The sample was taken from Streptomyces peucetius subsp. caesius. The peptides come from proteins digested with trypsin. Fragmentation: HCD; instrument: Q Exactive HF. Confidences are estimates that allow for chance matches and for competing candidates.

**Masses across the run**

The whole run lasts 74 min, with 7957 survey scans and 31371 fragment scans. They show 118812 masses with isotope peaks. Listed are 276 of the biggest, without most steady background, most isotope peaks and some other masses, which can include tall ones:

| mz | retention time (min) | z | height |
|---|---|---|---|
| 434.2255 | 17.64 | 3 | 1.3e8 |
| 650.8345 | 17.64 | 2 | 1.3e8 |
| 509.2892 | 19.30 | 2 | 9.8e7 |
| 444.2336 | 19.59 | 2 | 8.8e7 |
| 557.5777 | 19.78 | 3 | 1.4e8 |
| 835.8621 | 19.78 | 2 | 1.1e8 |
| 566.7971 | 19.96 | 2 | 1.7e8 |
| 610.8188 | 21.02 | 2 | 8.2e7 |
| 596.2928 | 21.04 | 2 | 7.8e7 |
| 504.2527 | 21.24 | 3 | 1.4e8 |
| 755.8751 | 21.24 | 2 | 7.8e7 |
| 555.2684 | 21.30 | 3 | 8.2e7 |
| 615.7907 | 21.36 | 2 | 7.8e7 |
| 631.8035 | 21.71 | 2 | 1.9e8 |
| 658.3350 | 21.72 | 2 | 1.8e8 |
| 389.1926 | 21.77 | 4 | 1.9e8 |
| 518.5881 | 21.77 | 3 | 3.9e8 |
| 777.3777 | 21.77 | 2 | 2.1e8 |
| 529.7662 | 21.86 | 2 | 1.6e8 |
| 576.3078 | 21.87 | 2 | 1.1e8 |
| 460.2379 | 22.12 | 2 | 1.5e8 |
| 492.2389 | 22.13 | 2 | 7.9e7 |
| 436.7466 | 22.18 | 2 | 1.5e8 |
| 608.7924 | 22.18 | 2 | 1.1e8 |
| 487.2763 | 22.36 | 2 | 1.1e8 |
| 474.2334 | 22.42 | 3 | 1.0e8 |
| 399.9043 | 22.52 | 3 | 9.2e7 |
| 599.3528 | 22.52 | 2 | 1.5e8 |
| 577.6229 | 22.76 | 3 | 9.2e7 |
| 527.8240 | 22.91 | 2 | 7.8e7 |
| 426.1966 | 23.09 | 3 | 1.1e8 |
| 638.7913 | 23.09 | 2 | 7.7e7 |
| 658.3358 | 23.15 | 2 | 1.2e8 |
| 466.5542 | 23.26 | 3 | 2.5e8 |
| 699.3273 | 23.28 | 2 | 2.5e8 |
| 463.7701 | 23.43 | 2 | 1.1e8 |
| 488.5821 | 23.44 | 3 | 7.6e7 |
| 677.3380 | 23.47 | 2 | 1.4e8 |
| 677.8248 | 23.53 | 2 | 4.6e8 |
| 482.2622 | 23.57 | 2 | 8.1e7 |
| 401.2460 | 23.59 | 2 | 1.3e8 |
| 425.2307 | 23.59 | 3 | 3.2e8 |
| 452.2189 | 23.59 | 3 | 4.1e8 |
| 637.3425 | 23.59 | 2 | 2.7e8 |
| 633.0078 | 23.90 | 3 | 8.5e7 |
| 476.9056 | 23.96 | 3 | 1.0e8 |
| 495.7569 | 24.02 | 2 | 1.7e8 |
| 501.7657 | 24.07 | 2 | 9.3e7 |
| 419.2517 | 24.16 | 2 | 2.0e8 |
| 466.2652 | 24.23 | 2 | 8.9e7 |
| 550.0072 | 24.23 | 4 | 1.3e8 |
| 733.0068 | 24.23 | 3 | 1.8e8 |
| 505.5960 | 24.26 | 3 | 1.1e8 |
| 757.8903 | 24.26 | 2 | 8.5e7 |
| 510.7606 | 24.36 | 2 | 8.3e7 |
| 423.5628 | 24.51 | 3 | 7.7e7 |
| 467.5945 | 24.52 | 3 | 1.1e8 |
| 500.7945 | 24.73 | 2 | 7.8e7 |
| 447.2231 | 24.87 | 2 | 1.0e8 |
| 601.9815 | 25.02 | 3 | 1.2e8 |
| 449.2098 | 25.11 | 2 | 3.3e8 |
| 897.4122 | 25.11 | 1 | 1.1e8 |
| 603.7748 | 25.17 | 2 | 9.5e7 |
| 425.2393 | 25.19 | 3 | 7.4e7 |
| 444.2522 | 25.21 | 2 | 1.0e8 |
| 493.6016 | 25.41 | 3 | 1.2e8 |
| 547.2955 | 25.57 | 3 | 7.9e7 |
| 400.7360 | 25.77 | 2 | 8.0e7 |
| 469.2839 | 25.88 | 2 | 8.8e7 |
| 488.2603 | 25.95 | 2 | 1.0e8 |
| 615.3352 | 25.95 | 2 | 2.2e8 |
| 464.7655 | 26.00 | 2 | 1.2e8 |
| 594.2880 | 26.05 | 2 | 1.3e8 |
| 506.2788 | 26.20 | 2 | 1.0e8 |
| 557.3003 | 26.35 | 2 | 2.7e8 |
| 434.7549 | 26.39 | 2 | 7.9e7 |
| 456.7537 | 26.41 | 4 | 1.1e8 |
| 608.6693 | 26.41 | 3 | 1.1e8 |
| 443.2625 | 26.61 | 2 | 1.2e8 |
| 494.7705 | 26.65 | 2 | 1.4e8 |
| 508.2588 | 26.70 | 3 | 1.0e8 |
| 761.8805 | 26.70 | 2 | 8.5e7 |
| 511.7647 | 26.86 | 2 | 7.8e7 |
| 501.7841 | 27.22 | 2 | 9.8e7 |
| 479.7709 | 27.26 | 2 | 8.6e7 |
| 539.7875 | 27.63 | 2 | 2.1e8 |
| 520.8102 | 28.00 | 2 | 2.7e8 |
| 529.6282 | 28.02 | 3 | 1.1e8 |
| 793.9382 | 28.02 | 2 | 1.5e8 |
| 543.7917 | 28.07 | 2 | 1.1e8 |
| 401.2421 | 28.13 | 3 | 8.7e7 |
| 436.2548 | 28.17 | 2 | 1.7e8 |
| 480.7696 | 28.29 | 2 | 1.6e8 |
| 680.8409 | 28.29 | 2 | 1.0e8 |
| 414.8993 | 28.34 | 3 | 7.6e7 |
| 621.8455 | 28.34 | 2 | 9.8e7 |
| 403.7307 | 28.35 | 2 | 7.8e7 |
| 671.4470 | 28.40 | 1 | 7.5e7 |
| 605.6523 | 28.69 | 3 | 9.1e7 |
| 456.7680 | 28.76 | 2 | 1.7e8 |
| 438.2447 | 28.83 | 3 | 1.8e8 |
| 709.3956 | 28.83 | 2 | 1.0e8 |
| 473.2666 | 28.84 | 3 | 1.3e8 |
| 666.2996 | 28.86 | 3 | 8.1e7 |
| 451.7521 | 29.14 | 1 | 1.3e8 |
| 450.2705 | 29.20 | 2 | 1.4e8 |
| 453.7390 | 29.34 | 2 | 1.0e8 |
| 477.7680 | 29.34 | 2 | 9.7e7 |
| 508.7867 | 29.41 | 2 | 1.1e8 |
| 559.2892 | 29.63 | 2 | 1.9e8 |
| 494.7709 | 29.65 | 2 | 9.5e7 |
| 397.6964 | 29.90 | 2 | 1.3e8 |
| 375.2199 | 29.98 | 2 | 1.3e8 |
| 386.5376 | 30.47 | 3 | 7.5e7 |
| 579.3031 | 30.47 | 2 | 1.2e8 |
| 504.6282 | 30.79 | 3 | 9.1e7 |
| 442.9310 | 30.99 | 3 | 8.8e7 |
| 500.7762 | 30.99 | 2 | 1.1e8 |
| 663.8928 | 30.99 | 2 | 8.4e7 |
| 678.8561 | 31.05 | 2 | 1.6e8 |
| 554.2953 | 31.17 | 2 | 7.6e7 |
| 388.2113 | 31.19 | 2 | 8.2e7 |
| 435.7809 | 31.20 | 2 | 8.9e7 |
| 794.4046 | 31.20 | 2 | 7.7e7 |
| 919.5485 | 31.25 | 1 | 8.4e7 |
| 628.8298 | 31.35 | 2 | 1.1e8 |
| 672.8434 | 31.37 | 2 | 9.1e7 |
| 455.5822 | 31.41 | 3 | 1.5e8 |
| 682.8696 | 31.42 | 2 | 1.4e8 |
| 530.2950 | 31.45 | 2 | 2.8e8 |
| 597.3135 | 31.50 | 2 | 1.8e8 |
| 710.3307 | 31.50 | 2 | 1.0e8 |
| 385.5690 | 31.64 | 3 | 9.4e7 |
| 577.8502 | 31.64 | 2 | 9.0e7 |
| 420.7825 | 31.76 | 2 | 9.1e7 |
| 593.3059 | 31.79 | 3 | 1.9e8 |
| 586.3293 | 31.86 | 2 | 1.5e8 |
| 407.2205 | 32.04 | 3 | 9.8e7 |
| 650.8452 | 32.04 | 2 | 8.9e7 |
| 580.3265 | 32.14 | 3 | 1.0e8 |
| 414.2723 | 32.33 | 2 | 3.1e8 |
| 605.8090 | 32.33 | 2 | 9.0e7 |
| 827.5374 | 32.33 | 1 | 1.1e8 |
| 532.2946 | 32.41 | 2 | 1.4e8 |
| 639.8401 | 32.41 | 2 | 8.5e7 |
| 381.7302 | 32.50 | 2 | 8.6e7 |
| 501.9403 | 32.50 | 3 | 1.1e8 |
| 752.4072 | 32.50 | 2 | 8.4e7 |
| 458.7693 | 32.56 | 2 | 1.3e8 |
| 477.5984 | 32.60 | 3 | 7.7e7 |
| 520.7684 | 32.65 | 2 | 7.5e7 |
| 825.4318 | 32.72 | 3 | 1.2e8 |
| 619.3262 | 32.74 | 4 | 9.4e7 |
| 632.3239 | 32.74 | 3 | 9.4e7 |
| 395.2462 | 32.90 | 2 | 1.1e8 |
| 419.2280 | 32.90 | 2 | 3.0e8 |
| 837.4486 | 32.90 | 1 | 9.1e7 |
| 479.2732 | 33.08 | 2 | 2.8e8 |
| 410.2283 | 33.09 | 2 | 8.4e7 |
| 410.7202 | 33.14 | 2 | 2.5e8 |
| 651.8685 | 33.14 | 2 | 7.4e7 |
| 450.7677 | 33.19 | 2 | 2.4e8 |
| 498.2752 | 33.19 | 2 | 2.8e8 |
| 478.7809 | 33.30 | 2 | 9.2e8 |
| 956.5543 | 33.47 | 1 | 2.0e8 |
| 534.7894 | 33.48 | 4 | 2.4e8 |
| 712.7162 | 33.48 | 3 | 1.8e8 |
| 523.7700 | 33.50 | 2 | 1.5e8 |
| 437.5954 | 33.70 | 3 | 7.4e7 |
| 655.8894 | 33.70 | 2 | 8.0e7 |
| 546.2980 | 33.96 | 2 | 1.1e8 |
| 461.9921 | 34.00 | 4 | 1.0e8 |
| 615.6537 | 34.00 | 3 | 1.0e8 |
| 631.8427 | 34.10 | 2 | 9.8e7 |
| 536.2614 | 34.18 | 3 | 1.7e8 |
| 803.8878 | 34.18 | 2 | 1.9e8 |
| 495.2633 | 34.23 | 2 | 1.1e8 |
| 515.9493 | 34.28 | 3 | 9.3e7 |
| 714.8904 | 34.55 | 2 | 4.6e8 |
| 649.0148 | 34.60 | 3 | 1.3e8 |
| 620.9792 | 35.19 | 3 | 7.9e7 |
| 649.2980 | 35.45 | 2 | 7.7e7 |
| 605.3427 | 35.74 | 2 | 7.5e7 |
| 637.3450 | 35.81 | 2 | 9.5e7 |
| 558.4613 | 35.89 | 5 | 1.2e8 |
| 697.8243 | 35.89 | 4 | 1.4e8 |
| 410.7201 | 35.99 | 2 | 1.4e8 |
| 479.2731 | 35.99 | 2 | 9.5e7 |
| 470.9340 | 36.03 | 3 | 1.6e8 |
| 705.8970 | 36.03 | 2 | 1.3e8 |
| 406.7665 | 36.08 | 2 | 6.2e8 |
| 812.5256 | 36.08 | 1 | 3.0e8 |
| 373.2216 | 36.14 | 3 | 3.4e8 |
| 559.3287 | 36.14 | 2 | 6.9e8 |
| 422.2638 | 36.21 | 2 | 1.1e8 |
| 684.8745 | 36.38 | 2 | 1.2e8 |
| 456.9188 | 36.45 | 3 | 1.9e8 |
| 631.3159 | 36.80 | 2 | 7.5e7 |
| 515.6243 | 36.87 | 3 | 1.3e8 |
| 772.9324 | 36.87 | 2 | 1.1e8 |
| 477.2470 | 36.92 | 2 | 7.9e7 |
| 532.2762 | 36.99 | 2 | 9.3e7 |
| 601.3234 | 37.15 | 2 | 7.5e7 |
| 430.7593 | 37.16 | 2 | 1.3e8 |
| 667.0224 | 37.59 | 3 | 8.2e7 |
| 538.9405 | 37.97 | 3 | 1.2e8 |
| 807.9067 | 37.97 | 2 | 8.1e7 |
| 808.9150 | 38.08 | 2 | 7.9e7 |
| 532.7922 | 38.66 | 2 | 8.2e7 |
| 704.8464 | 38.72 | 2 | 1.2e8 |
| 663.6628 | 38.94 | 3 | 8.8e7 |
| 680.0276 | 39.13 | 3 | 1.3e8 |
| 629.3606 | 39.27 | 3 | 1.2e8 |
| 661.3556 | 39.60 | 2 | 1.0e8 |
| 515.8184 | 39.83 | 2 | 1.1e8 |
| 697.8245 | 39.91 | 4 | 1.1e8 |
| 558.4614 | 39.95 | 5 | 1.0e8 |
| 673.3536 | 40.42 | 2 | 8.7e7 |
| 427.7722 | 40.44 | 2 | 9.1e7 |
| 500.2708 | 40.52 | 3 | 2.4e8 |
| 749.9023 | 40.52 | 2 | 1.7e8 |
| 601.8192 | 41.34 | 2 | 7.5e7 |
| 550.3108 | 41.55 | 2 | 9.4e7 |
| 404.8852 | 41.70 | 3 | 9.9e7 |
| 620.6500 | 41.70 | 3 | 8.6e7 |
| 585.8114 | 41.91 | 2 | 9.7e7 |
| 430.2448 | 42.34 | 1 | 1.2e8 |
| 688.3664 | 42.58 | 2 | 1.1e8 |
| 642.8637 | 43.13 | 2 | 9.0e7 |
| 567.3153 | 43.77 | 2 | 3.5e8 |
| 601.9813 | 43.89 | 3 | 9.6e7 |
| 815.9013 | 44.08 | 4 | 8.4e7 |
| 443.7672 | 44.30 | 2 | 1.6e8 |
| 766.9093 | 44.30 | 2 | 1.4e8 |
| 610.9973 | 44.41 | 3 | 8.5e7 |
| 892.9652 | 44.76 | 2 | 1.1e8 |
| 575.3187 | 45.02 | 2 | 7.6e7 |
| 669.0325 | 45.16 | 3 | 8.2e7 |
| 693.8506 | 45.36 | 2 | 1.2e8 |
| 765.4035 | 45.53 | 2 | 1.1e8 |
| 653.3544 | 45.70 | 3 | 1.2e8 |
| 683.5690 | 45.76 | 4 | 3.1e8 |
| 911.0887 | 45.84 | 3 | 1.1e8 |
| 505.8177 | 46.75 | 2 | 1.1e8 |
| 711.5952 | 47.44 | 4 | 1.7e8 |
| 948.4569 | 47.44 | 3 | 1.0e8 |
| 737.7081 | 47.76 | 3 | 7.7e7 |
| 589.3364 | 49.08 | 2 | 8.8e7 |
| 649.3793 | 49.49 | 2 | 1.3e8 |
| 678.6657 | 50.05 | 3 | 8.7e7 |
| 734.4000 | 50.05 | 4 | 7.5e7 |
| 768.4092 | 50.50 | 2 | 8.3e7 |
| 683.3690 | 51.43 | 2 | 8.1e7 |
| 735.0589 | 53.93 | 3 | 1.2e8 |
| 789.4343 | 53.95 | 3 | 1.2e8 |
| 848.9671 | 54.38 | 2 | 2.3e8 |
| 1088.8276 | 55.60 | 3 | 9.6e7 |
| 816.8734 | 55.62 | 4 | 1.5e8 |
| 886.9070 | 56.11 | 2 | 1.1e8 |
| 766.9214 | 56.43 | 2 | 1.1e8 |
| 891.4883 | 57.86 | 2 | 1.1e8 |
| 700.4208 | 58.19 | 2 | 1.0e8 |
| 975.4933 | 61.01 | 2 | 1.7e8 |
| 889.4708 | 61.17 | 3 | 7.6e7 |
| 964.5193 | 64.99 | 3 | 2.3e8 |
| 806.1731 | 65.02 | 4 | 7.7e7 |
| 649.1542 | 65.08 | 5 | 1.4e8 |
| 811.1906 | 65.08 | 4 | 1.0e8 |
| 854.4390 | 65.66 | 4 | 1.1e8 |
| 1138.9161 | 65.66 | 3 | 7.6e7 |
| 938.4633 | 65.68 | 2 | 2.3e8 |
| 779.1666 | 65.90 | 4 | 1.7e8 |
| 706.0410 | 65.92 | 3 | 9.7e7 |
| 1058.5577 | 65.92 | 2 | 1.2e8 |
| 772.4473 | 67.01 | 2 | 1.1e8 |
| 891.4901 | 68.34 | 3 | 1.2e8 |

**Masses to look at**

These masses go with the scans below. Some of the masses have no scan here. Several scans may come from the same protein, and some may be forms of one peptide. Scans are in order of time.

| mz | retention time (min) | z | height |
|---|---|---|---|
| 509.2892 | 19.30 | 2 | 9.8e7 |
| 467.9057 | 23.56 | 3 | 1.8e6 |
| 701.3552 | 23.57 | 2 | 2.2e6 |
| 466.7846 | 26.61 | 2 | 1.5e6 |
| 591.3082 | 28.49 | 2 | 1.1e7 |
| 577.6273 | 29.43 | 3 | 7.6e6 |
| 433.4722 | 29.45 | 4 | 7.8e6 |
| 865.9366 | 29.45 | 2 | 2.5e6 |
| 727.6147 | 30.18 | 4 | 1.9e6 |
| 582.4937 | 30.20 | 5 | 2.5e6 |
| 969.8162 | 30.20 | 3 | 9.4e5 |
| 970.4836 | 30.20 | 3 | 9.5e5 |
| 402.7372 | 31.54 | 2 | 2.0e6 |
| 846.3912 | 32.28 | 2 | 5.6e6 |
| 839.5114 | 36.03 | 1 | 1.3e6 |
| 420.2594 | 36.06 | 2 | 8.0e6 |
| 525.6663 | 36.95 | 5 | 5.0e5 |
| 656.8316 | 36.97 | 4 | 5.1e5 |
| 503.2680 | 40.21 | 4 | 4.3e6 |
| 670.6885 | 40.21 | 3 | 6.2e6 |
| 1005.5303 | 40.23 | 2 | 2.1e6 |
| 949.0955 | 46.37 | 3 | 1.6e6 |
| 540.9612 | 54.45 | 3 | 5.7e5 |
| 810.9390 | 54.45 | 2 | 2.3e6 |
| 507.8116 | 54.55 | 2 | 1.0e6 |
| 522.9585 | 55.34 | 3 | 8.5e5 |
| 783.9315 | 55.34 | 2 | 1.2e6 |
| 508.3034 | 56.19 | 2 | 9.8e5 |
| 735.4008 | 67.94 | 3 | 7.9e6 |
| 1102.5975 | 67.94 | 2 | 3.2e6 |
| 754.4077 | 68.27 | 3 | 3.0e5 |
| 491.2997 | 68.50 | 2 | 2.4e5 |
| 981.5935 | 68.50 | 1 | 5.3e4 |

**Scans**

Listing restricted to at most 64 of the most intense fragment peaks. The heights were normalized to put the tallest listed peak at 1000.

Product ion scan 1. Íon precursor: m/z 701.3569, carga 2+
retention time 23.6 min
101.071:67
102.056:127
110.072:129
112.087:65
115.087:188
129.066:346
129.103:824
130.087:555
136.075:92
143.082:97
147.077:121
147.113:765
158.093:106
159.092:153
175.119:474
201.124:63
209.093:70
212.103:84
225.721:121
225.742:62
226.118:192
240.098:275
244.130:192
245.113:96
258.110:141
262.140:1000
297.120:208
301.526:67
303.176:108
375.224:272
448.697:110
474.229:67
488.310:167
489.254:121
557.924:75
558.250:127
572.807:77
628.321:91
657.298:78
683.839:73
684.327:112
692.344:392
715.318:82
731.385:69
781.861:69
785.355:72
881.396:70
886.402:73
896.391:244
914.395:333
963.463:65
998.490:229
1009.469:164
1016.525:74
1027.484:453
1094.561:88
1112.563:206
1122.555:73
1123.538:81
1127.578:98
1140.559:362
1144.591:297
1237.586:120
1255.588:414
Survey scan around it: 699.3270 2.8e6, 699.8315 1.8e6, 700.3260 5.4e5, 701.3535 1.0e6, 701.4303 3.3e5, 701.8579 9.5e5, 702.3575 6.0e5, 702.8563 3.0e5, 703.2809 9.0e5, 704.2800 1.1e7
Potential peptides:
1. EQGAERNELLDK, near certain
Annotation:
147.113 y1+
262.140 y2+
375.224 y3+
488.310 y4+
731.385 y6+
1016.525 y8+
1144.591 y10+
572.807 y10++
258.110 b2+
785.355 b7+
914.395 b8+
1027.484 b9+
1140.559 b10+
1255.588 b11+
129.103 y1-H2O+
130.087 y1-NH3+
244.130 y2-H2O+
245.113 y2-NH3+
1127.578 y10-NH3+
628.321 y11-NH3++
240.098 b2-H2O+
297.120 b3-H2O+
896.391 b8-H2O+
448.697 b8-H2O++
1009.469 b9-H2O+
1122.555 b10-H2O+
1123.538 b10-NH3+
1237.586 b11-H2O+
102.056 a1+
886.402 a8+
1112.563 a10+
692.344 precursor-H2O++
129.066 internal-GA
101.071 Imm-Q
112.087 Imm-R-NH3

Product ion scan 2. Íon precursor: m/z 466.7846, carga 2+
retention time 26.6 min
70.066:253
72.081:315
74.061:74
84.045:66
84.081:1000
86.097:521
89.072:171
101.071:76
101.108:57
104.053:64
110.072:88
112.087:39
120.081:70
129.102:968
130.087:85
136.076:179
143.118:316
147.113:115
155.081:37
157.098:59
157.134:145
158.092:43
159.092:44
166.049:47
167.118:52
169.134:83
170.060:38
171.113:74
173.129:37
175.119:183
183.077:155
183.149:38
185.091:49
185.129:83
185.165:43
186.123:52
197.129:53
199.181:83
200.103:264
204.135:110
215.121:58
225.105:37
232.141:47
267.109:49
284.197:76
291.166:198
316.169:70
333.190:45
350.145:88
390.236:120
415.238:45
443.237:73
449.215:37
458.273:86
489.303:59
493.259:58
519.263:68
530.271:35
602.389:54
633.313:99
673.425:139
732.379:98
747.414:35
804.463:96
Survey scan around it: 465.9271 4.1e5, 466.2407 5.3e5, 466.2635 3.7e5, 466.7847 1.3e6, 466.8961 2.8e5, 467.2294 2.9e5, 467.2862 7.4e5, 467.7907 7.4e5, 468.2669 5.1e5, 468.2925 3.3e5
Potential peptides:
1. KMALVVSGK, near certain
Annotation:
147.113 y1+
204.135 y2+
291.166 y3+
390.236 y4+
489.303 y5+
602.389 y6+
673.425 y7+
804.463 y8+
129.102 y1-H2O+
130.087 y1-NH3+
186.123 y2-H2O+
101.108 a1+
458.273 precursor-NH3++
284.197 internal-ALV
316.169 internal-MAL
415.238 internal-MALV
72.081 Imm-V
84.081 Imm-K-NH3
86.097 Imm-L/I
104.053 Imm-M

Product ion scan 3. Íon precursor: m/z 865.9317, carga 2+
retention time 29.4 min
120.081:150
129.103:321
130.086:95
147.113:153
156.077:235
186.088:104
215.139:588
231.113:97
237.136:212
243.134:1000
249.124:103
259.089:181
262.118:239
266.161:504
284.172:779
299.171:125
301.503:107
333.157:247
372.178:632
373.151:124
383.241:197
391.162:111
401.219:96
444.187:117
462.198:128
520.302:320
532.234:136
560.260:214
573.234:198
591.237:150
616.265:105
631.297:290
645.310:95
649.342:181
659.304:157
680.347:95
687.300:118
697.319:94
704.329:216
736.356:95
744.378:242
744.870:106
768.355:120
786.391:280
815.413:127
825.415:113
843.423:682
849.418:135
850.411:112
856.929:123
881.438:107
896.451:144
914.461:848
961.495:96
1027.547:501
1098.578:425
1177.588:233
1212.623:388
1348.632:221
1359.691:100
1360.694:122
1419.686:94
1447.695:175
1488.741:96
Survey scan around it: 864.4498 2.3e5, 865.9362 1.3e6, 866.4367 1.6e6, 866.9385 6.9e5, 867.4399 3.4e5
Potential peptides:
1. IEEFNALAGHEHVHK, very likely
Annotation:
147.113 y1+
284.172 y2+
383.241 y3+
520.302 y4+
649.342 y5+
786.391 y6+
843.423 y7+
914.461 y8+
1027.547 y9+
1098.578 y10+
1212.623 y11+
1359.691 y12+
680.347 y12++
1488.741 y13+
744.870 y13++
243.134 b2+
372.178 b3+
704.329 b6+
1348.632 b12+
1447.695 b13+
129.103 y1-H2O+
130.086 y1-NH3+
266.161 y2-H2O+
825.415 y7-H2O+
896.451 y8-H2O+
736.356 y13-NH3++
616.265 b5-NH3+
687.300 b6-NH3+
215.139 a2+
856.929 precursor-H2O++
186.088 internal-NA
237.136 internal-HV
262.118 internal-FN
299.171 internal-NAL
333.157 internal-FNA
373.151 internal-EFN-H2O
391.162 internal-EFN
462.198 internal-EFNA
120.081 Imm-F
1360.694 y12+ M+1

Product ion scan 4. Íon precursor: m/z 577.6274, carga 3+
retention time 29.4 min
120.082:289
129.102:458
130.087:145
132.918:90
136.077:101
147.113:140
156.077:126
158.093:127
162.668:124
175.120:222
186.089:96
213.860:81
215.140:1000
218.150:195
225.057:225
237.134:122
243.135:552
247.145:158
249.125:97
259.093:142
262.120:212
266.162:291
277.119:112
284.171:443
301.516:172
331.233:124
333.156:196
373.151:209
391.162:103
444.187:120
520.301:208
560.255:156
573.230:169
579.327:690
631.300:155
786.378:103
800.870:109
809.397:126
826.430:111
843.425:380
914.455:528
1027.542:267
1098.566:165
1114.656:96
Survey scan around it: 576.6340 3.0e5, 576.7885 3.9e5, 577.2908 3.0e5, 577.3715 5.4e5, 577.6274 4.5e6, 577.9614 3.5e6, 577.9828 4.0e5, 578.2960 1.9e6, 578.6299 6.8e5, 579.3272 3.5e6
The same neutral mass as scan 3, at another charge and at about the same time. The peaks in common include scan 3's b2+, y1+, y2+, y4+, y7+, y8+, y9+ and y10+.
Potential peptides:
1. IEEFNALAGHEHVHK, near certain
Annotation:
147.113 y1+
284.171 y2+
520.301 y4+
843.425 y7+
914.455 y8+
1027.542 y9+
1098.566 y10+
809.397 y14++
243.135 b2+
129.102 y1-H2O+
130.087 y1-NH3+
266.162 y2-H2O+
800.870 y14-NH3++
215.140 a2+
158.093 internal-NA-CO
186.089 internal-NA
237.134 internal-HV
249.125 internal-EF-CO
259.093 internal-EE
262.120 internal-FN
277.119 internal-EF
333.156 internal-FNA
373.151 internal-EFN-H2O
391.162 internal-EFN
120.082 Imm-F

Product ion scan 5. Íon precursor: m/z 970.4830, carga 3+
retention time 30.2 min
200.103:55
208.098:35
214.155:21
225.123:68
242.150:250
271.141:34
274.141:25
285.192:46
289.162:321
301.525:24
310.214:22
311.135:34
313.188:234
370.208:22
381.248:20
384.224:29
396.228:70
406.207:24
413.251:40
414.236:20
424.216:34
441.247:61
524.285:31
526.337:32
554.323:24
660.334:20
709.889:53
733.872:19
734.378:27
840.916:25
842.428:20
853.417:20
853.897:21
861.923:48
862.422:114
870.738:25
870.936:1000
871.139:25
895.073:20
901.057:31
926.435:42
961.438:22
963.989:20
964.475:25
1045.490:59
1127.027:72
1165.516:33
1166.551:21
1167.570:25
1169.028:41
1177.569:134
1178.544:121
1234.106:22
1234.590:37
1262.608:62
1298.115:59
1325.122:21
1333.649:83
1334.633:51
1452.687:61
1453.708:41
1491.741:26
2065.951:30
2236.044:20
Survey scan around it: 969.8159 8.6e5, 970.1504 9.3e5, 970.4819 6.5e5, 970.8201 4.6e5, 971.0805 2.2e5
Potential peptides:
1. IQAAGITYYADPHGKRPGEINHNDGGR at M+2, very likely
Annotation:
289.162 y3+
1165.516 y11+
870.936 y16++
1045.490 y19++
1127.027 y20++
1177.569 y21++
1234.106 y22++
1262.608 y23++
1298.115 y24++
1333.649 y25++
242.150 b2+
313.188 b3+
384.224 b4+
441.247 b5+
554.323 b6+
1167.570 b11+
861.923 y16-H2O++
862.422 y16-NH3++
2236.044 y20-NH3+
1169.028 y21-NH3++
1325.122 y25-NH3++
225.123 b2-NH3+
424.216 b5-NH3+
964.475 b9-NH3+
214.155 a2+
285.192 a3+
413.251 a5+
526.337 a6+
200.103 internal-QA
271.141 internal-QAA

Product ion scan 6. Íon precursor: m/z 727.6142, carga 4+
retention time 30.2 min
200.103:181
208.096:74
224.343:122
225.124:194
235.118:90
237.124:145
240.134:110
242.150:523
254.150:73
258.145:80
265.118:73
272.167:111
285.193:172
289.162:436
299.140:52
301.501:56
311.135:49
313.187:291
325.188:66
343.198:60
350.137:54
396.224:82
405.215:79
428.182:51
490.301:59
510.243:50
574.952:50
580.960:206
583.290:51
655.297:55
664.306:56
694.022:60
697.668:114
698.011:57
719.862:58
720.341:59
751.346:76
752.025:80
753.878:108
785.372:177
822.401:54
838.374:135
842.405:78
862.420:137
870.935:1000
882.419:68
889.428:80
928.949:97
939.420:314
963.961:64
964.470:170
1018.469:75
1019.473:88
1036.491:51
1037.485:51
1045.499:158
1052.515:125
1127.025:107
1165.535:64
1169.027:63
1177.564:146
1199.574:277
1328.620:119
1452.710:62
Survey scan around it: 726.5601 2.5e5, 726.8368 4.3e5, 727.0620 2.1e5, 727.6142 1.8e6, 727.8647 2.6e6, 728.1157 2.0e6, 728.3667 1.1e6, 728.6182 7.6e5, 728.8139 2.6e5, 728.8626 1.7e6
Potential peptides:
1. IQAAGITYYADPHGKRPGEINHNDGGR, near certain
Annotation:
289.162 y3+
655.297 y6+
882.419 y8+
1165.535 y11+
753.878 y14++
822.401 y15++
870.935 y16++
580.960 y16+++
963.961 y18++
1045.499 y19++
1127.025 y20++
1177.564 y21++
785.372 y21+++
889.428 y25+++
242.150 b2+
313.187 b3+
862.420 y16-NH3++
1036.491 y19-H2O++
1169.027 y21-NH3++
225.124 b2-NH3+
964.470 b9-NH3+
285.193 a3+
200.103 internal-QA
235.118 internal-PH
237.124 internal-TY-CO
265.118 internal-TY
343.198 internal-AGIT
350.137 internal-YAD
428.182 internal-TYY

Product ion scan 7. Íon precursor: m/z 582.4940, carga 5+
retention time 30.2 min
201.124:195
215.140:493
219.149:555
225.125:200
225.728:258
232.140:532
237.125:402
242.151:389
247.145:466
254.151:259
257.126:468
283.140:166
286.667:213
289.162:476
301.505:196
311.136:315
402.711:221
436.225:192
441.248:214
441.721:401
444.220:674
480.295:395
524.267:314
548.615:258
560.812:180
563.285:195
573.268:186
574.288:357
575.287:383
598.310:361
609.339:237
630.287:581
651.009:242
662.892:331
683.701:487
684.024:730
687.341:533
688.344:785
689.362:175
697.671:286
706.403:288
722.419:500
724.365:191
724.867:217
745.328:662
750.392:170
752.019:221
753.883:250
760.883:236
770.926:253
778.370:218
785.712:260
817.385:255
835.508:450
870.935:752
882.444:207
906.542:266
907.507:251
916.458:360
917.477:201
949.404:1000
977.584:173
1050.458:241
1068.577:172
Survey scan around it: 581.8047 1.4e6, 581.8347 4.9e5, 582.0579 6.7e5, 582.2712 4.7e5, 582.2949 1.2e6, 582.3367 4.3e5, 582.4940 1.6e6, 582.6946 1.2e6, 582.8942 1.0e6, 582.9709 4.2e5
Potential peptides:
1. IQAAGITYYADPHGKRPGEINHNDGGR at M+1, very likely
Annotation:
232.140 y2+
289.162 y3+
441.721 y8++
753.883 y14++
548.615 y15+++
870.935 y16++
242.151 b2+
441.248 b5+
1050.458 y10-H2O+
225.125 b2-NH3+

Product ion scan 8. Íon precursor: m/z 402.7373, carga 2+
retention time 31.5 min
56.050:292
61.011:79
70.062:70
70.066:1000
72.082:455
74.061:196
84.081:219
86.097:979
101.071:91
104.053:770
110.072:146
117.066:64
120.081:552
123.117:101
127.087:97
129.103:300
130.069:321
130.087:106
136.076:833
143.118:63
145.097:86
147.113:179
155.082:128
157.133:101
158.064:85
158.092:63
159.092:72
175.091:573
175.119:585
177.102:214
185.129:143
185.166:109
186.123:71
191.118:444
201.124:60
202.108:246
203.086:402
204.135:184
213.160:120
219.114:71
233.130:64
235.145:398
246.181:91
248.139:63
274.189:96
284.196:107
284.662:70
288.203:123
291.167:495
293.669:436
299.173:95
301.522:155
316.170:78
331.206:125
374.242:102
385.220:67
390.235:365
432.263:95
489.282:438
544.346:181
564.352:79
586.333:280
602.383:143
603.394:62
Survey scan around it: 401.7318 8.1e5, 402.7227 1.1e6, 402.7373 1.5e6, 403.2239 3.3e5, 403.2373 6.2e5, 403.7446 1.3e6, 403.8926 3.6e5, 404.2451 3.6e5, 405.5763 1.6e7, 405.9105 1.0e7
Compared with scan 2, the neutral mass is about 128.09 Da lighter. Recurring here: scan 2's y1+, y2+, y3+, y4+ and y6+.
Potential peptides:
1. MALVVSGK, near certain
Annotation:
147.113 y1+
204.135 y2+
291.167 y3+
390.235 y4+
602.383 y6+
203.086 b2+
316.170 b3+
129.103 y1-H2O+
130.087 y1-NH3+
186.123 y2-H2O+
175.091 a2+
284.196 internal-ALV
72.082 Imm-V
84.081 Imm-K-NH3
86.097 Imm-L/I
104.053 Imm-M

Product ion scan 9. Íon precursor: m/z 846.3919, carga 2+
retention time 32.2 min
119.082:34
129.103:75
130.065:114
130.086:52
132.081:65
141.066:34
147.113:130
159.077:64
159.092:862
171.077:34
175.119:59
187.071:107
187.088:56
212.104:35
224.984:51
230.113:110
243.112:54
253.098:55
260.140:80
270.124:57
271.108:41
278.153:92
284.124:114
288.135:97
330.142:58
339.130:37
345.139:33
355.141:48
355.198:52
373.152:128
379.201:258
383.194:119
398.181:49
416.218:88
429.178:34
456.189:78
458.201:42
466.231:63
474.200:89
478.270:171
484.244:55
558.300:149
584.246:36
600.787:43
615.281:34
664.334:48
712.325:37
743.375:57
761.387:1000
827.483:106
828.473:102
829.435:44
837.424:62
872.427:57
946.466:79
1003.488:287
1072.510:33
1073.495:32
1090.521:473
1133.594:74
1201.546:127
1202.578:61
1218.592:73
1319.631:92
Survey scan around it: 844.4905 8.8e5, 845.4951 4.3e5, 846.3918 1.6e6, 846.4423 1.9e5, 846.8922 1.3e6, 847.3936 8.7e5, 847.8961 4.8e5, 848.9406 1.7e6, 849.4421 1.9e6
Potential peptides:
1. GEWTQSGGQPGEVTMK, near certain
Annotation:
147.113 y1+
278.153 y2+
379.201 y3+
478.270 y4+
664.334 y6+
761.387 y7+
946.466 y9+
1003.488 y10+
1090.521 y11+
1319.631 y13+
187.071 b2+
373.152 b3+
474.200 b4+
129.103 y1-H2O+
130.086 y1-NH3+
743.375 y7-H2O+
872.427 y8-NH3+
1072.510 y11-H2O+
1073.495 y11-NH3+
1201.546 y12-NH3+
600.787 y12-H2O++
355.141 b3-H2O+
456.189 b4-H2O+
584.246 b5-H2O+
159.077 a2+
212.104 internal-TQ-H2O
230.113 internal-TQ
260.140 internal-WT-CO
270.124 internal-WT-H2O
284.124 internal-PGE
288.135 internal-WT
330.142 internal-QSGG
383.194 internal-PGEV
484.244 internal-PGEVT
615.281 internal-PGEVTM
159.092 Imm-W

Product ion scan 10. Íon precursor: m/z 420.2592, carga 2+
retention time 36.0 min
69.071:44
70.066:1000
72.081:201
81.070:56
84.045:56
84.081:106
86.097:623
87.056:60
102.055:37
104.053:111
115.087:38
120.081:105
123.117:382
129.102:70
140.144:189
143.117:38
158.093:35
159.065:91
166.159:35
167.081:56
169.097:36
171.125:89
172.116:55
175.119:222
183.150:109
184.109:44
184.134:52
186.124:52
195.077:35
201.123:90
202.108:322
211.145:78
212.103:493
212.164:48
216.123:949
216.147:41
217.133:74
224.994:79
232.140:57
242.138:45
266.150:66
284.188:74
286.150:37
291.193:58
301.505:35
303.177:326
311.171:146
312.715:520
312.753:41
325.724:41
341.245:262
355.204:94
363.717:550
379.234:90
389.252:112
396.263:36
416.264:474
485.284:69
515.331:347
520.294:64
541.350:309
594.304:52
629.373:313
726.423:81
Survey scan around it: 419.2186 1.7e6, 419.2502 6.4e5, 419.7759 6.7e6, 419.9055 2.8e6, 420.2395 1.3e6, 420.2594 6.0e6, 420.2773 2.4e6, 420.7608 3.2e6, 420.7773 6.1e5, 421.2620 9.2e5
Potential peptides:
1. IPNVLAGR, near certain
Annotation:
175.119 y1+
232.140 y2+
303.177 y3+
416.264 y4+
515.331 y5+
629.373 y6+
726.423 y7+
363.717 y7++
211.145 b2+
158.093 y1-NH3+
286.150 y3-NH3+
355.204 y7-NH3++
183.150 a2+
184.109 internal-PN-CO
212.103 internal-PN
311.171 internal-PNV
70.066 Imm-P
72.081 Imm-V
86.097 Imm-L/I
87.056 Imm-N

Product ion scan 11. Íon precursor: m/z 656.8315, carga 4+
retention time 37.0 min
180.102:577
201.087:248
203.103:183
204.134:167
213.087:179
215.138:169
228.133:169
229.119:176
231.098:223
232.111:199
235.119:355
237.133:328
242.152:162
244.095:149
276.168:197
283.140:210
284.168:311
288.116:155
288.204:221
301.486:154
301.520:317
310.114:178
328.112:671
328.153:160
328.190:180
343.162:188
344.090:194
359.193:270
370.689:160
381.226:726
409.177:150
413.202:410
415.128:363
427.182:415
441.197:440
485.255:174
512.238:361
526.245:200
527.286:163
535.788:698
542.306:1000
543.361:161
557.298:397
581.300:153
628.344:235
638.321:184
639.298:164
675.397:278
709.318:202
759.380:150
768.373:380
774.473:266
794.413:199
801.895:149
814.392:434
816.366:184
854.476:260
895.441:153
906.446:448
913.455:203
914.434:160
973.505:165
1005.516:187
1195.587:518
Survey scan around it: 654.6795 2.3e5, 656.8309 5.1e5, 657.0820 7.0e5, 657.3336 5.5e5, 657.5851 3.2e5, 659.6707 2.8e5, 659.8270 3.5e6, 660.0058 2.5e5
Potential peptides:
1. LM[Oxidation]AGHELVTEGFKPGQVGSSAMPHK, very likely
Annotation:
284.168 y2+
381.226 y3+
814.392 y8+
913.455 y9+
1195.587 y12+
526.245 b5+
328.153 b6++
768.373 b7+
895.441 y9-H2O+

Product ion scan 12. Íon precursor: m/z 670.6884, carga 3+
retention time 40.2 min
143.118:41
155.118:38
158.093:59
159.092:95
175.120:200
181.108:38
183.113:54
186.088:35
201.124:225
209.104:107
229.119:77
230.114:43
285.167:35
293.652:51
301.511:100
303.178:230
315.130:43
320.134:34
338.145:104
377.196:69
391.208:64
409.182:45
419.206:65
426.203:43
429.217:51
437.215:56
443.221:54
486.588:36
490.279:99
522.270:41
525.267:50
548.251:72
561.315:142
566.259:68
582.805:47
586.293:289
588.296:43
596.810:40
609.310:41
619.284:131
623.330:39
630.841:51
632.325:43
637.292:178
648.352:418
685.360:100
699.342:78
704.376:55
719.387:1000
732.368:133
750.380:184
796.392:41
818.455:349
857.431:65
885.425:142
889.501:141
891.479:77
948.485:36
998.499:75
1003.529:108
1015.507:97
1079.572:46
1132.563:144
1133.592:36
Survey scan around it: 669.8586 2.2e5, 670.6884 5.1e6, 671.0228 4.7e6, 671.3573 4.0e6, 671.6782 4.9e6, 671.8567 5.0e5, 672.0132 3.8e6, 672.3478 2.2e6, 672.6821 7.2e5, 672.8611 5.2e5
Potential peptides:
1. EVAHEAIKENAVASALAMR, near certain
Annotation:
175.120 y1+
377.196 y3+
490.279 y4+
561.315 y5+
648.352 y6+
719.387 y7+
818.455 y8+
889.501 y9+
1003.529 y10+
1132.563 y11+
630.841 y12++
891.479 y17++
229.119 b2+
437.215 b4+
566.259 b5+
637.292 b6+
750.380 b7+
596.810 b11++
158.093 y1-NH3+
419.206 b4-H2O+
548.251 b5-H2O+
619.284 b6-H2O+
732.368 b7-H2O+
588.296 b11-NH3++
201.124 a2+
181.108 internal-AH-CO
186.088 internal-NA
209.104 internal-AH
230.114 internal-ASA
315.130 internal-ENA
320.134 internal-AHE-H2O
338.145 internal-AHE
409.182 internal-AHEA

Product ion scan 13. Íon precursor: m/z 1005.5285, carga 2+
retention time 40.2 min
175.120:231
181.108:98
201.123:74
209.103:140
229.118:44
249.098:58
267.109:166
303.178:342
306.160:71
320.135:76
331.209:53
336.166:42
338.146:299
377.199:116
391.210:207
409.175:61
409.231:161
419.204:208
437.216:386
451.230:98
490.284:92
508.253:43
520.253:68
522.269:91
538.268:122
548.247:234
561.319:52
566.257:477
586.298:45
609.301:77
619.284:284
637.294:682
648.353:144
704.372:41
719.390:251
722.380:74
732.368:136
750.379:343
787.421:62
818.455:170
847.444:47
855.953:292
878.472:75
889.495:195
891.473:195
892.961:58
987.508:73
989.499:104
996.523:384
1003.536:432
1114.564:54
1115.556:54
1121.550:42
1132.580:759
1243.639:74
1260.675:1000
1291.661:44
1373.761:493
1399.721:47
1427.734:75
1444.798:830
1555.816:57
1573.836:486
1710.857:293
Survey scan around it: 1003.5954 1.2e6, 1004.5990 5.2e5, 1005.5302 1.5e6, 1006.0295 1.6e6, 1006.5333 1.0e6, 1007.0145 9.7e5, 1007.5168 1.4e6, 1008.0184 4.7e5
The same neutral mass as scan 12, in a different charge state and at about the same time. Recurring here: that scan's y5+, y6+, y7+, y8+, y9+, y10+, y11+ and y17++.
Potential peptides:
1. EVAHEAIKENAVASALAMR, near certain
Annotation:
175.120 y1+
306.160 y2+
377.199 y3+
490.284 y4+
561.319 y5+
648.353 y6+
719.390 y7+
818.455 y8+
889.495 y9+
1003.536 y10+
1132.580 y11+
1260.675 y12+
1373.761 y13+
1444.798 y14+
1573.836 y15+
787.421 y15++
855.953 y16++
891.473 y17++
229.118 b2+
437.216 b4+
566.257 b5+
637.294 b6+
750.379 b7+
878.472 b8+
1121.550 b10+
1291.661 b12+
1114.564 y11-H2O+
1115.556 y11-NH3+
1243.639 y12-NH3+
1555.816 y15-H2O+
847.444 y16-NH3++
419.204 b4-H2O+
548.247 b5-H2O+
619.284 b6-H2O+
732.368 b7-H2O+
989.499 b9-H2O+
201.123 a2+
609.301 a6+
722.380 a7+
996.523 precursor-H2O++
181.108 internal-AH-CO
209.103 internal-AH
249.098 internal-HE-H2O
267.109 internal-HE
320.135 internal-AHE-H2O
338.146 internal-AHE
451.230 internal-HEAI

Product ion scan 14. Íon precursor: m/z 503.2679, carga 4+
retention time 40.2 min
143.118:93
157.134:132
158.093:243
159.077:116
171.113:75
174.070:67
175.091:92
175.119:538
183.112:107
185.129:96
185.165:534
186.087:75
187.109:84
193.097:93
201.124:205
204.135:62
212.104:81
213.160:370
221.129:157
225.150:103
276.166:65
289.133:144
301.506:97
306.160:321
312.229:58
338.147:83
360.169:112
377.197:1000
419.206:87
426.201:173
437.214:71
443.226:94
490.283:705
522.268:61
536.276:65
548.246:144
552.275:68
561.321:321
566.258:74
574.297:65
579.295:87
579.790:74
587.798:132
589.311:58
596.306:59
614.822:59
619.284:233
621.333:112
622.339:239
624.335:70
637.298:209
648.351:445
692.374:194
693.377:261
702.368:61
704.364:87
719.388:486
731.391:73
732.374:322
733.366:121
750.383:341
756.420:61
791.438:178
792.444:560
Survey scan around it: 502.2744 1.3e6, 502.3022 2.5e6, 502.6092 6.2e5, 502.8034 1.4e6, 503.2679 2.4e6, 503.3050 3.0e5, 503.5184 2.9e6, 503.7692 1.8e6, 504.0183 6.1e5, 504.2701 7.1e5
Same neutral mass as scan 13, in a different charge state and at about the same time. Shared peaks include that scan's b7+, y1+, y2+, y3+, y4+, y5+, y6+ and y7+.
Potential peptides:
1. EVAHEAIKENAVASALAMR, near certain
Annotation:
175.119 y1+
306.160 y2+
377.197 y3+
490.283 y4+
561.321 y5+
648.351 y6+
719.388 y7+
437.214 b4+
566.258 b5+
637.298 b6+
750.383 b7+
158.093 y1-NH3+
289.133 y2-NH3+
360.169 y3-NH3+
702.368 y7-NH3+
419.206 b4-H2O+
548.246 b5-H2O+
619.284 b6-H2O+
732.374 b7-H2O+
552.275 b10-H2O++
587.798 b11-H2O++
201.124 a2+
143.118 internal-VA-CO
157.134 internal-AI-CO
159.077 internal-AS
171.113 internal-VA
185.129 internal-AI
186.087 internal-NA
338.147 internal-AHE
443.226 internal-KENA

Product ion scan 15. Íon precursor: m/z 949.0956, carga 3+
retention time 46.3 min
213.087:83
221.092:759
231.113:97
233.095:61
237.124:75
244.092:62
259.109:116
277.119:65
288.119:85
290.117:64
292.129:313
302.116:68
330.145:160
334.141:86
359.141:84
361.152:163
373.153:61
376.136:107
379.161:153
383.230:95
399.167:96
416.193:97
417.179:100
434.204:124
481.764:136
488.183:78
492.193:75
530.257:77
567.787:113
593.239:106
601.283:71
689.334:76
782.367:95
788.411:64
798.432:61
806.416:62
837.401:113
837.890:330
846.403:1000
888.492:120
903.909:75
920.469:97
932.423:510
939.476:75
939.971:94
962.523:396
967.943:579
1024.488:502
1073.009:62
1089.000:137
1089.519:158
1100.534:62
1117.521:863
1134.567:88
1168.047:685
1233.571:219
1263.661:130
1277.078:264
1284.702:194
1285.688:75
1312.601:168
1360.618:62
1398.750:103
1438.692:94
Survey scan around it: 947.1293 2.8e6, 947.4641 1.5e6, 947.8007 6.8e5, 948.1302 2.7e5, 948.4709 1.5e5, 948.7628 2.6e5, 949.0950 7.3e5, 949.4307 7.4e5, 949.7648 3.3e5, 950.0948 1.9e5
Potential peptides:
1. GYASMTGELAGDQWNEGDVSC[Carbamidomethyl]SVVRR at M+1, near certain
Annotation:
962.523 y8+
481.764 y8++
1134.567 y10+
567.787 y10++
689.334 y12++
782.367 y13++
846.403 y14++
903.909 y15++
932.423 y16++
967.943 y17++
1024.488 y18++
1089.000 y19++
1117.521 y20++
1168.047 y21++
1233.571 y22++
1277.078 y23++
1312.601 y24++
221.092 b2+
292.129 b3+
379.161 b4+
1360.618 y12-NH3+
837.401 y14-H2O++
837.890 y14-NH3++
361.152 b4-H2O+
492.193 b5-H2O+
593.239 b6-H2O+
233.095 internal-MT
244.092 internal-DQ
288.119 internal-TGE
290.117 internal-ASM

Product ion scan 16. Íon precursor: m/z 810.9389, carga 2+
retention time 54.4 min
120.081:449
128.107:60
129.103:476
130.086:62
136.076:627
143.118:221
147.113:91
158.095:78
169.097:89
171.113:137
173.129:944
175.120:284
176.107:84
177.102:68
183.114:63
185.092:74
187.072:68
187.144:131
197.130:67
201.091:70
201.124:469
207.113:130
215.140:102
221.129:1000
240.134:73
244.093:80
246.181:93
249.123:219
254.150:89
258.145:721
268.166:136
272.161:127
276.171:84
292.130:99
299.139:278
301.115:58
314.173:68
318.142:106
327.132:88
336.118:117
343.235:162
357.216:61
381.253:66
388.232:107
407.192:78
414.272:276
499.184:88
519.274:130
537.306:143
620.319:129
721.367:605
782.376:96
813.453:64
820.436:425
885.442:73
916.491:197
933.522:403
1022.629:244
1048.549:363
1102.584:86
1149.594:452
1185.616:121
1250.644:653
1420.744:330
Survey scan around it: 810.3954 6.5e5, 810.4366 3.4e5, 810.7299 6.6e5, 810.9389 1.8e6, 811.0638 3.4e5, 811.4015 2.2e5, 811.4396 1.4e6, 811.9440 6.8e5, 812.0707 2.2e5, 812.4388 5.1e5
Potential peptides:
1. TVGLTTDLVTTMGGVR, near certain
Annotation:
175.120 y1+
388.232 y4+
519.274 y5+
620.319 y6+
721.367 y7+
820.436 y8+
933.522 y9+
1048.549 y10+
1149.594 y11+
1250.644 y12+
1420.744 y14+
201.124 b2+
258.145 b3+
158.095 y1-NH3+
916.491 y9-NH3+
183.114 b2-H2O+
240.134 b3-H2O+
173.129 a2+
143.118 internal-GL-CO
171.113 internal-GL
187.144 internal-LT-CO
197.130 internal-LT-H2O
215.140 internal-LT
254.150 internal-GLT-H2O
272.161 internal-GLT

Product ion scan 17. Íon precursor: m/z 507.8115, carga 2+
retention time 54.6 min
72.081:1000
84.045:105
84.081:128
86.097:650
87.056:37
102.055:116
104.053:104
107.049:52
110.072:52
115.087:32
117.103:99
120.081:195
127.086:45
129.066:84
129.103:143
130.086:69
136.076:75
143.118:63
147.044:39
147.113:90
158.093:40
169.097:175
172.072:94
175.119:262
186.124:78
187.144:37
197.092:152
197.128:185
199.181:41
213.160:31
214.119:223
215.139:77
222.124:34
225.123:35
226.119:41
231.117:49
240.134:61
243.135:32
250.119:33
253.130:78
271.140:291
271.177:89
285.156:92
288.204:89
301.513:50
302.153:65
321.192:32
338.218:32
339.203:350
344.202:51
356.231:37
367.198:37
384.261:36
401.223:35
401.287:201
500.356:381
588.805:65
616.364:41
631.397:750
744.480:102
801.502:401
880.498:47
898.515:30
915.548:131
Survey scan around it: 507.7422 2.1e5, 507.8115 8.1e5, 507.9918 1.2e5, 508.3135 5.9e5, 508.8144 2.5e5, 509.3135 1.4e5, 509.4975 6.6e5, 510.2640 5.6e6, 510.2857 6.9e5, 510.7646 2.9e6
Potential peptides:
1. VNGLMVILR, near certain
Annotation:
175.119 y1+
288.204 y2+
401.287 y3+
500.356 y4+
631.397 y5+
744.480 y6+
801.502 y7+
915.548 y8+
214.119 b2+
271.140 b3+
158.093 y1-NH3+
271.177 y2-NH3+
384.261 y3-NH3+
898.515 y8-NH3+
197.092 b2-NH3+
253.130 b3-H2O+
367.198 b4-NH3+
186.124 a2+
172.072 internal-NG
213.160 internal-VI
231.117 internal-MV
285.156 internal-NGL
302.153 internal-GLM
344.202 internal-LMV
401.223 internal-GLMV
72.081 Imm-V
86.097 Imm-L/I
87.056 Imm-N
104.053 Imm-M

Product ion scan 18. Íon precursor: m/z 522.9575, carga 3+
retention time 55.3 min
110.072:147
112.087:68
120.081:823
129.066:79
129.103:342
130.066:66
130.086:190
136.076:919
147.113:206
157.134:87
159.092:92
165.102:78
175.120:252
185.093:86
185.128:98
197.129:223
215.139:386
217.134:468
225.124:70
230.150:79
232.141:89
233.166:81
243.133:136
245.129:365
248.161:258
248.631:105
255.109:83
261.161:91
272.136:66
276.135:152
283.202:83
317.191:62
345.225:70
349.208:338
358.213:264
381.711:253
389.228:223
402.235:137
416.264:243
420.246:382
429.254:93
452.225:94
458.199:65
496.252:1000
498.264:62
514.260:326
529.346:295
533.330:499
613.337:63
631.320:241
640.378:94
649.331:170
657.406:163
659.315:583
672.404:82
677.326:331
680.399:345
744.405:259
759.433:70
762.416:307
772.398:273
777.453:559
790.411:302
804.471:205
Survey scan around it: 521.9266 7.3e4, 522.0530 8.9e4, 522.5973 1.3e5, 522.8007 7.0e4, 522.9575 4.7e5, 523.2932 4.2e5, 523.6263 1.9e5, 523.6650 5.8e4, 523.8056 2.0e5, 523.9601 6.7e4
Potential peptides:
1. ELDRYLPFLATTK, near certain
Annotation:
147.113 y1+
248.161 y2+
349.208 y3+
420.246 y4+
533.330 y5+
680.399 y6+
777.453 y7+
389.228 y7++
243.133 b2+
514.260 b4+
677.326 b5+
790.411 b6+
129.103 y1-H2O+
130.086 y1-NH3+
230.150 y2-H2O+
402.235 y4-H2O+
759.433 y7-H2O+
225.124 b2-H2O+
496.252 b4-H2O+
248.631 b4-H2O++
659.315 b5-H2O+
772.398 b6-H2O+
215.139 a2+
649.331 a5+
762.416 a6+
157.134 internal-LA-CO
185.128 internal-LA
217.134 internal-PF-CO
233.166 internal-FL-CO
245.129 internal-PF
261.161 internal-FL
272.136 internal-DR
358.213 internal-LPF
112.087 Imm-R-NH3
120.081 Imm-F
136.076 Imm-Y
Likely also present: ELFQLALGR/2 at m/z 523.81, with y1+ 175.120, y2+ 232.141, y3+ 345.225, y4+ 416.264, y5+ 529.346, y6+ 657.406, y7+ 804.471

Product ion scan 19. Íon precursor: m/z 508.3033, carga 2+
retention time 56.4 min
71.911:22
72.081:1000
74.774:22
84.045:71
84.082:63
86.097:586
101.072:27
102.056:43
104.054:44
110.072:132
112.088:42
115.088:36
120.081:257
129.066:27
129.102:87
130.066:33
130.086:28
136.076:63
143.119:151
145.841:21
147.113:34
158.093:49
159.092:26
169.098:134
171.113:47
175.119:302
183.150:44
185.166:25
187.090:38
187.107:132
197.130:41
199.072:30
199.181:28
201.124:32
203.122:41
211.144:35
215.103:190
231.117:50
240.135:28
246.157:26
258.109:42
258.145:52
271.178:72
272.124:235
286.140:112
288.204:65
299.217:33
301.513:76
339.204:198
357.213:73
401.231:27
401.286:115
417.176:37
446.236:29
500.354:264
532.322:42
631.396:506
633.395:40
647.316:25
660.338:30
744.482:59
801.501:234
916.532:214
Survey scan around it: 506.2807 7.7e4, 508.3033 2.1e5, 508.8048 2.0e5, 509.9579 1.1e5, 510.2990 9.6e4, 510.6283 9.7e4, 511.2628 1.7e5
Relative to scan 17, this peptide measures about 0.98 Da heavier. Shared peaks include that scan's y1+, y2+, y3+, y4+, y5+, y6+ and y7+. Moved by the same mass: that scan's b2+ to 215.103, b3+ to 272.124, y8+ to 916.532.
Potential peptides:
1. VN[Deamidated]GLMVILR, near certain
Annotation:
175.119 y1+
288.204 y2+
401.286 y3+
500.354 y4+
631.396 y5+
744.482 y6+
801.501 y7+
916.532 y8+
215.103 b2+
272.124 b3+
158.093 y1-NH3+
271.178 y2-NH3+
187.107 a2+
143.119 internal-GL-CO
171.113 internal-GL
203.122 internal-MV-CO
231.117 internal-MV
286.140 internal-N[Deamidated]GL
72.081 Imm-V
86.097 Imm-L/I
104.054 Imm-M
112.088 Imm-R-NH3

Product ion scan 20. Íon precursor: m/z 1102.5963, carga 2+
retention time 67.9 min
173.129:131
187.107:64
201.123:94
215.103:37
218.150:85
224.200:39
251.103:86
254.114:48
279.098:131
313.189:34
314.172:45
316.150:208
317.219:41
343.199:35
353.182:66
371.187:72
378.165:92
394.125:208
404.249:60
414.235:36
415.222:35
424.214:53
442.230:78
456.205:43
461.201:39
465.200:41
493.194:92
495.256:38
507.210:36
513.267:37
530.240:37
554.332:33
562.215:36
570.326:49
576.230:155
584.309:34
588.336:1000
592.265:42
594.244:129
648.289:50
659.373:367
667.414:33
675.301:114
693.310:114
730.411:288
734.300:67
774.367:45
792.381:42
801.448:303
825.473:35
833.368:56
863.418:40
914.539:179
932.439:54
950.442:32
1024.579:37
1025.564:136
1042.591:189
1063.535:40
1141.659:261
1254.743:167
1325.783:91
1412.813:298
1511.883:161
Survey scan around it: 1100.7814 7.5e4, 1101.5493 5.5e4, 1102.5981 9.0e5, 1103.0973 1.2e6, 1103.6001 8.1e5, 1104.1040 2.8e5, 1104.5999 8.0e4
Potential peptides:
1. SLDYDVVSALVQLAAAPSSVAK, near certain
Annotation:
218.150 y2+
317.219 y3+
404.249 y4+
588.336 y6+
659.373 y7+
730.411 y8+
801.448 y9+
914.539 y10+
1042.591 y11+
1141.659 y12+
1254.743 y13+
1325.783 y14+
1412.813 y15+
1511.883 y16+
201.123 b2+
316.150 b3+
594.244 b5+
693.310 b6+
792.381 b7+
950.442 b9+
1063.535 b10+
570.326 y6-H2O+
1024.579 y11-H2O+
1025.564 y11-NH3+
461.201 b4-H2O+
576.230 b5-H2O+
675.301 b6-H2O+
774.367 b7-H2O+
932.439 b9-H2O+
173.129 a2+
187.107 internal-VS
215.103 internal-DV
251.103 internal-DY-CO
279.098 internal-DY
313.189 internal-QLA
314.172 internal-DVV
378.165 internal-YDV
394.125 internal-DYD
442.230 internal-PSSVA
493.194 internal-DYDV
507.210 internal-LDYD

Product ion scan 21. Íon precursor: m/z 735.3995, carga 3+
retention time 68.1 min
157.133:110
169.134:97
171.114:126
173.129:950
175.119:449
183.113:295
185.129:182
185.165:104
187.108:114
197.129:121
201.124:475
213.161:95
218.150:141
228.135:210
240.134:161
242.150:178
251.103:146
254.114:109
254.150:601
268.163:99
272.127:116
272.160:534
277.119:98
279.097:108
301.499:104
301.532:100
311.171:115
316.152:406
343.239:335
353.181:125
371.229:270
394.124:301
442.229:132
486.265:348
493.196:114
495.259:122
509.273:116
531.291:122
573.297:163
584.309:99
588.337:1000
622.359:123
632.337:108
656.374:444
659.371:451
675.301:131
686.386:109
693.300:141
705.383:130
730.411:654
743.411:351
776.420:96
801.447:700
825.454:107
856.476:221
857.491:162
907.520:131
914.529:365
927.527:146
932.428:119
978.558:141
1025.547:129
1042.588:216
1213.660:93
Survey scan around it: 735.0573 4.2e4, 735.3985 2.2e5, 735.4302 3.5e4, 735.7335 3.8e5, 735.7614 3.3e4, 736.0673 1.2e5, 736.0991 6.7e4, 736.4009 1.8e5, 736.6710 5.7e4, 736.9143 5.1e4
The same neutral mass as scan 20, at another charge and at about the same time. Shared peaks include scan 20's b6+, y2+, y6+, y7+, y8+, y9+, y10+ and y11+.
Potential peptides:
1. SLDYDVVSALVQLAAAPSSVAK, very likely
Annotation:
218.150 y2+
588.337 y6+
659.371 y7+
730.411 y8+
801.447 y9+
914.529 y10+
1042.588 y11+
201.124 b2+
316.152 b3+
693.300 b6+
183.113 b2-H2O+
675.301 b6-H2O+
932.428 b9-H2O+
173.129 a2+
157.133 internal-AL-CO
171.114 internal-VA
185.129 internal-AL
185.165 internal-LV-CO
187.108 internal-VS
213.161 internal-LV
228.135 internal-VQ
240.134 internal-AAP
242.150 internal-QL
251.103 internal-DY-CO
254.150 internal-SAL-H2O
272.160 internal-SAL
279.097 internal-DY
311.171 internal-AAAP
371.229 internal-VSAL
394.124 internal-DYD
442.229 internal-PSSVA
493.196 internal-DYDV

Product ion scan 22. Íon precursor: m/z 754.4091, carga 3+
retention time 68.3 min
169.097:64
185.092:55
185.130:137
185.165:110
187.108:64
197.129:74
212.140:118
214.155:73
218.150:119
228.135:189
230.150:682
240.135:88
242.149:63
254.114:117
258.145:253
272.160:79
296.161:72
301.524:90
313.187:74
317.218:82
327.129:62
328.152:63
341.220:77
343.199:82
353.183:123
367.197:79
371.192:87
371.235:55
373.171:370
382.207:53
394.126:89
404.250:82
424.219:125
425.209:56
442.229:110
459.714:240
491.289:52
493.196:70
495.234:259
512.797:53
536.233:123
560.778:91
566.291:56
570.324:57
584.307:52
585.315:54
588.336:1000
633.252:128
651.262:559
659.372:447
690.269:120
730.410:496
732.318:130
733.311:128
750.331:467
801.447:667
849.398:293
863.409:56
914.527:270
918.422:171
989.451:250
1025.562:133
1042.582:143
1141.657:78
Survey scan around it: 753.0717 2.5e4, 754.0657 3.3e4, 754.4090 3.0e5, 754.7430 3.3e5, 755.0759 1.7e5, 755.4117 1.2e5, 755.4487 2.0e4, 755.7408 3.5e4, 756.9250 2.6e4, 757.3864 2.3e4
Relative to scan 20, this peptide measures about 57.03 Da heavier. Shared peaks include that scan's y4+, y6+, y7+, y8+, y9+, y10+, y11+ and y12+. Shifted by that mass: that scan's b2+ to 258.145, b3+ to 373.171, b5+ to 651.262, b6+ to 750.331, b7+ to 849.398.
Potential peptides:
1. [Carbamidomethyl]-SLDYDVVSALVQLAAAPSSVAK, likely
Annotation:
218.150 y2+
317.218 y3+
404.250 y4+
588.336 y6+
659.372 y7+
730.410 y8+
801.447 y9+
914.527 y10+
1042.582 y11+
1141.657 y12+
258.145 b2+
373.171 b3+
536.233 b4+
651.262 b5+
750.331 b6+
849.398 b7+
570.324 y6-H2O+
1025.562 y11-NH3+
512.797 y11-H2O++
240.135 b2-H2O+
633.252 b5-H2O+
732.318 b6-H2O+
918.422 b8-H2O+
989.451 b9-H2O+
230.150 a2+
169.097 internal-AP
185.092 internal-PS
185.130 internal-AL
187.108 internal-VS
214.155 internal-QL-CO
228.135 internal-VQ
242.149 internal-QL
272.160 internal-SAL
313.187 internal-QLA
341.220 internal-LVQ
371.192 internal-PSSV
394.126 internal-DYD
442.229 internal-PSSVA
493.196 internal-DYDV

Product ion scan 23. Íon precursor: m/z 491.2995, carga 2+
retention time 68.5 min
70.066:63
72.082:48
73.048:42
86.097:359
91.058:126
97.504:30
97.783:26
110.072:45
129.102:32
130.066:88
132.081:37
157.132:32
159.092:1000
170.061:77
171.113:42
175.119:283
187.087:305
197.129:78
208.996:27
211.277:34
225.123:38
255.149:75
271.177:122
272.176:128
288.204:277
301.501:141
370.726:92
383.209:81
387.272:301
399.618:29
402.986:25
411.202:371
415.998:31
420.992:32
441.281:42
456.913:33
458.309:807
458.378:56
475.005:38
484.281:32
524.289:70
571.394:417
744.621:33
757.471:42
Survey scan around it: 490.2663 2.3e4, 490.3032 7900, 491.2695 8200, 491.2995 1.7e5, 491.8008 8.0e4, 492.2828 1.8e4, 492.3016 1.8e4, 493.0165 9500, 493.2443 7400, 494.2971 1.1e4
Potential peptides:
1. [Gln->pyro-Glu]-QLWLAVLR, near certain
Annotation:
175.119 y1+
288.204 y2+
387.272 y3+
458.309 y4+
571.394 y5+
757.471 y6+
225.123 b2+
411.202 b3+
524.289 b4+
271.177 y2-NH3+
441.281 y4-NH3+
370.726 y6-NH3++
197.129 a2+
383.209 a3+
171.113 internal-AV
72.082 Imm-V
86.097 Imm-L/I
159.092 Imm-W

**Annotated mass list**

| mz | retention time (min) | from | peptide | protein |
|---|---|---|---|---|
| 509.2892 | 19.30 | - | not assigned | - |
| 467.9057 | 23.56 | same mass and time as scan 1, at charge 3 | EQGAERNELLDK | purB |
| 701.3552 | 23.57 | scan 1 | EQGAERNELLDK | purB |
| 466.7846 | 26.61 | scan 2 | KMALVVSGK | CoA ester lyase (A0ABY6IEN8) |
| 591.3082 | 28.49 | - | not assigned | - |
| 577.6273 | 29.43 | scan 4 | IEEFNALAGHEHVHK | purB |
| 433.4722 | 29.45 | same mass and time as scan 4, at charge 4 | IEEFNALAGHEHVHK | purB |
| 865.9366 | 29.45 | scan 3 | IEEFNALAGHEHVHK | purB |
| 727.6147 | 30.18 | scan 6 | IQAAGITYYADPHGKRPGEINHNDGGR | - |
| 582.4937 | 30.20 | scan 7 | IQAAGITYYADPHGKRPGEINHNDGGR at M+1 | - |
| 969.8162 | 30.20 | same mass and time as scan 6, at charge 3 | IQAAGITYYADPHGKRPGEINHNDGGR | - |
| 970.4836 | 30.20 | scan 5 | IQAAGITYYADPHGKRPGEINHNDGGR at M+2 | - |
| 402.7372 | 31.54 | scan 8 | MALVVSGK | CoA ester lyase (A0ABY6IEN8) |
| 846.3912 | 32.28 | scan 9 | GEWTQSGGQPGEVTMK | - |
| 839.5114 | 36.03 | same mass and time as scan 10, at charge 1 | IPNVLAGR | purB |
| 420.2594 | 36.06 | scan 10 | IPNVLAGR | purB |
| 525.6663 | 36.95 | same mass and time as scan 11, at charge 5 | LM[Oxidation]AGHELVTEGFKPGQVGSSAMPHK | purB |
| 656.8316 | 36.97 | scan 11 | LM[Oxidation]AGHELVTEGFKPGQVGSSAMPHK | purB |
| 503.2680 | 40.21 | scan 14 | EVAHEAIKENAVASALAMR | purB |
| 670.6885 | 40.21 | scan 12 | EVAHEAIKENAVASALAMR | purB |
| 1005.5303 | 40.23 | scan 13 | EVAHEAIKENAVASALAMR | purB |
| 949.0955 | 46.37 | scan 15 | GYASMTGELAGDQWNEGDVSC[Carbamidomethyl]SVVRR at M+1 | purB |
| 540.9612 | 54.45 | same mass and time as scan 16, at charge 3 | TVGLTTDLVTTMGGVR | - |
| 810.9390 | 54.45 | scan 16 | TVGLTTDLVTTMGGVR | - |
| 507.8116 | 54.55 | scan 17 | VNGLMVILR | purB |
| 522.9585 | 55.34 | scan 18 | ELDRYLPFLATTK | purB |
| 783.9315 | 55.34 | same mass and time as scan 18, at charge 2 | ELDRYLPFLATTK | purB |
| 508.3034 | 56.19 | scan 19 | VN[Deamidated]GLMVILR | purB |
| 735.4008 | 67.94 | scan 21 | SLDYDVVSALVQLAAAPSSVAK | purB |
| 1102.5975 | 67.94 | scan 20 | SLDYDVVSALVQLAAAPSSVAK | purB |
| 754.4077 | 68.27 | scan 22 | [Carbamidomethyl]-SLDYDVVSALVQLAAAPSSVAK (uncertain) | purB, if the peptide is right |
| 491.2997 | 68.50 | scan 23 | [Gln->pyro-Glu]-QLWLAVLR | purB |
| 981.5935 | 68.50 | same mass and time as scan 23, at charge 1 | [Gln->pyro-Glu]-QLWLAVLR | purB |

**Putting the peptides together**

- Scans 1, 3, 4, 10, 11, 12, 13, 14, 15, 17, 18, 19, 20, 21 and 23: 10 peptides of Adenylosuccinate lyase (purB, A0ABY6I271). These scans cover residues 10-17, 38-45, 89-103, 241-262, 266-290, 299-333, 367-379 and 392-422 of its 480 residues. Scan 22 may belong here too.
- Scans 2 and 8: 2 peptides of CoA ester lyase (OGH68_31135, A0ABY6IEN8). These scans cover residues 296-304 of its 321 residues.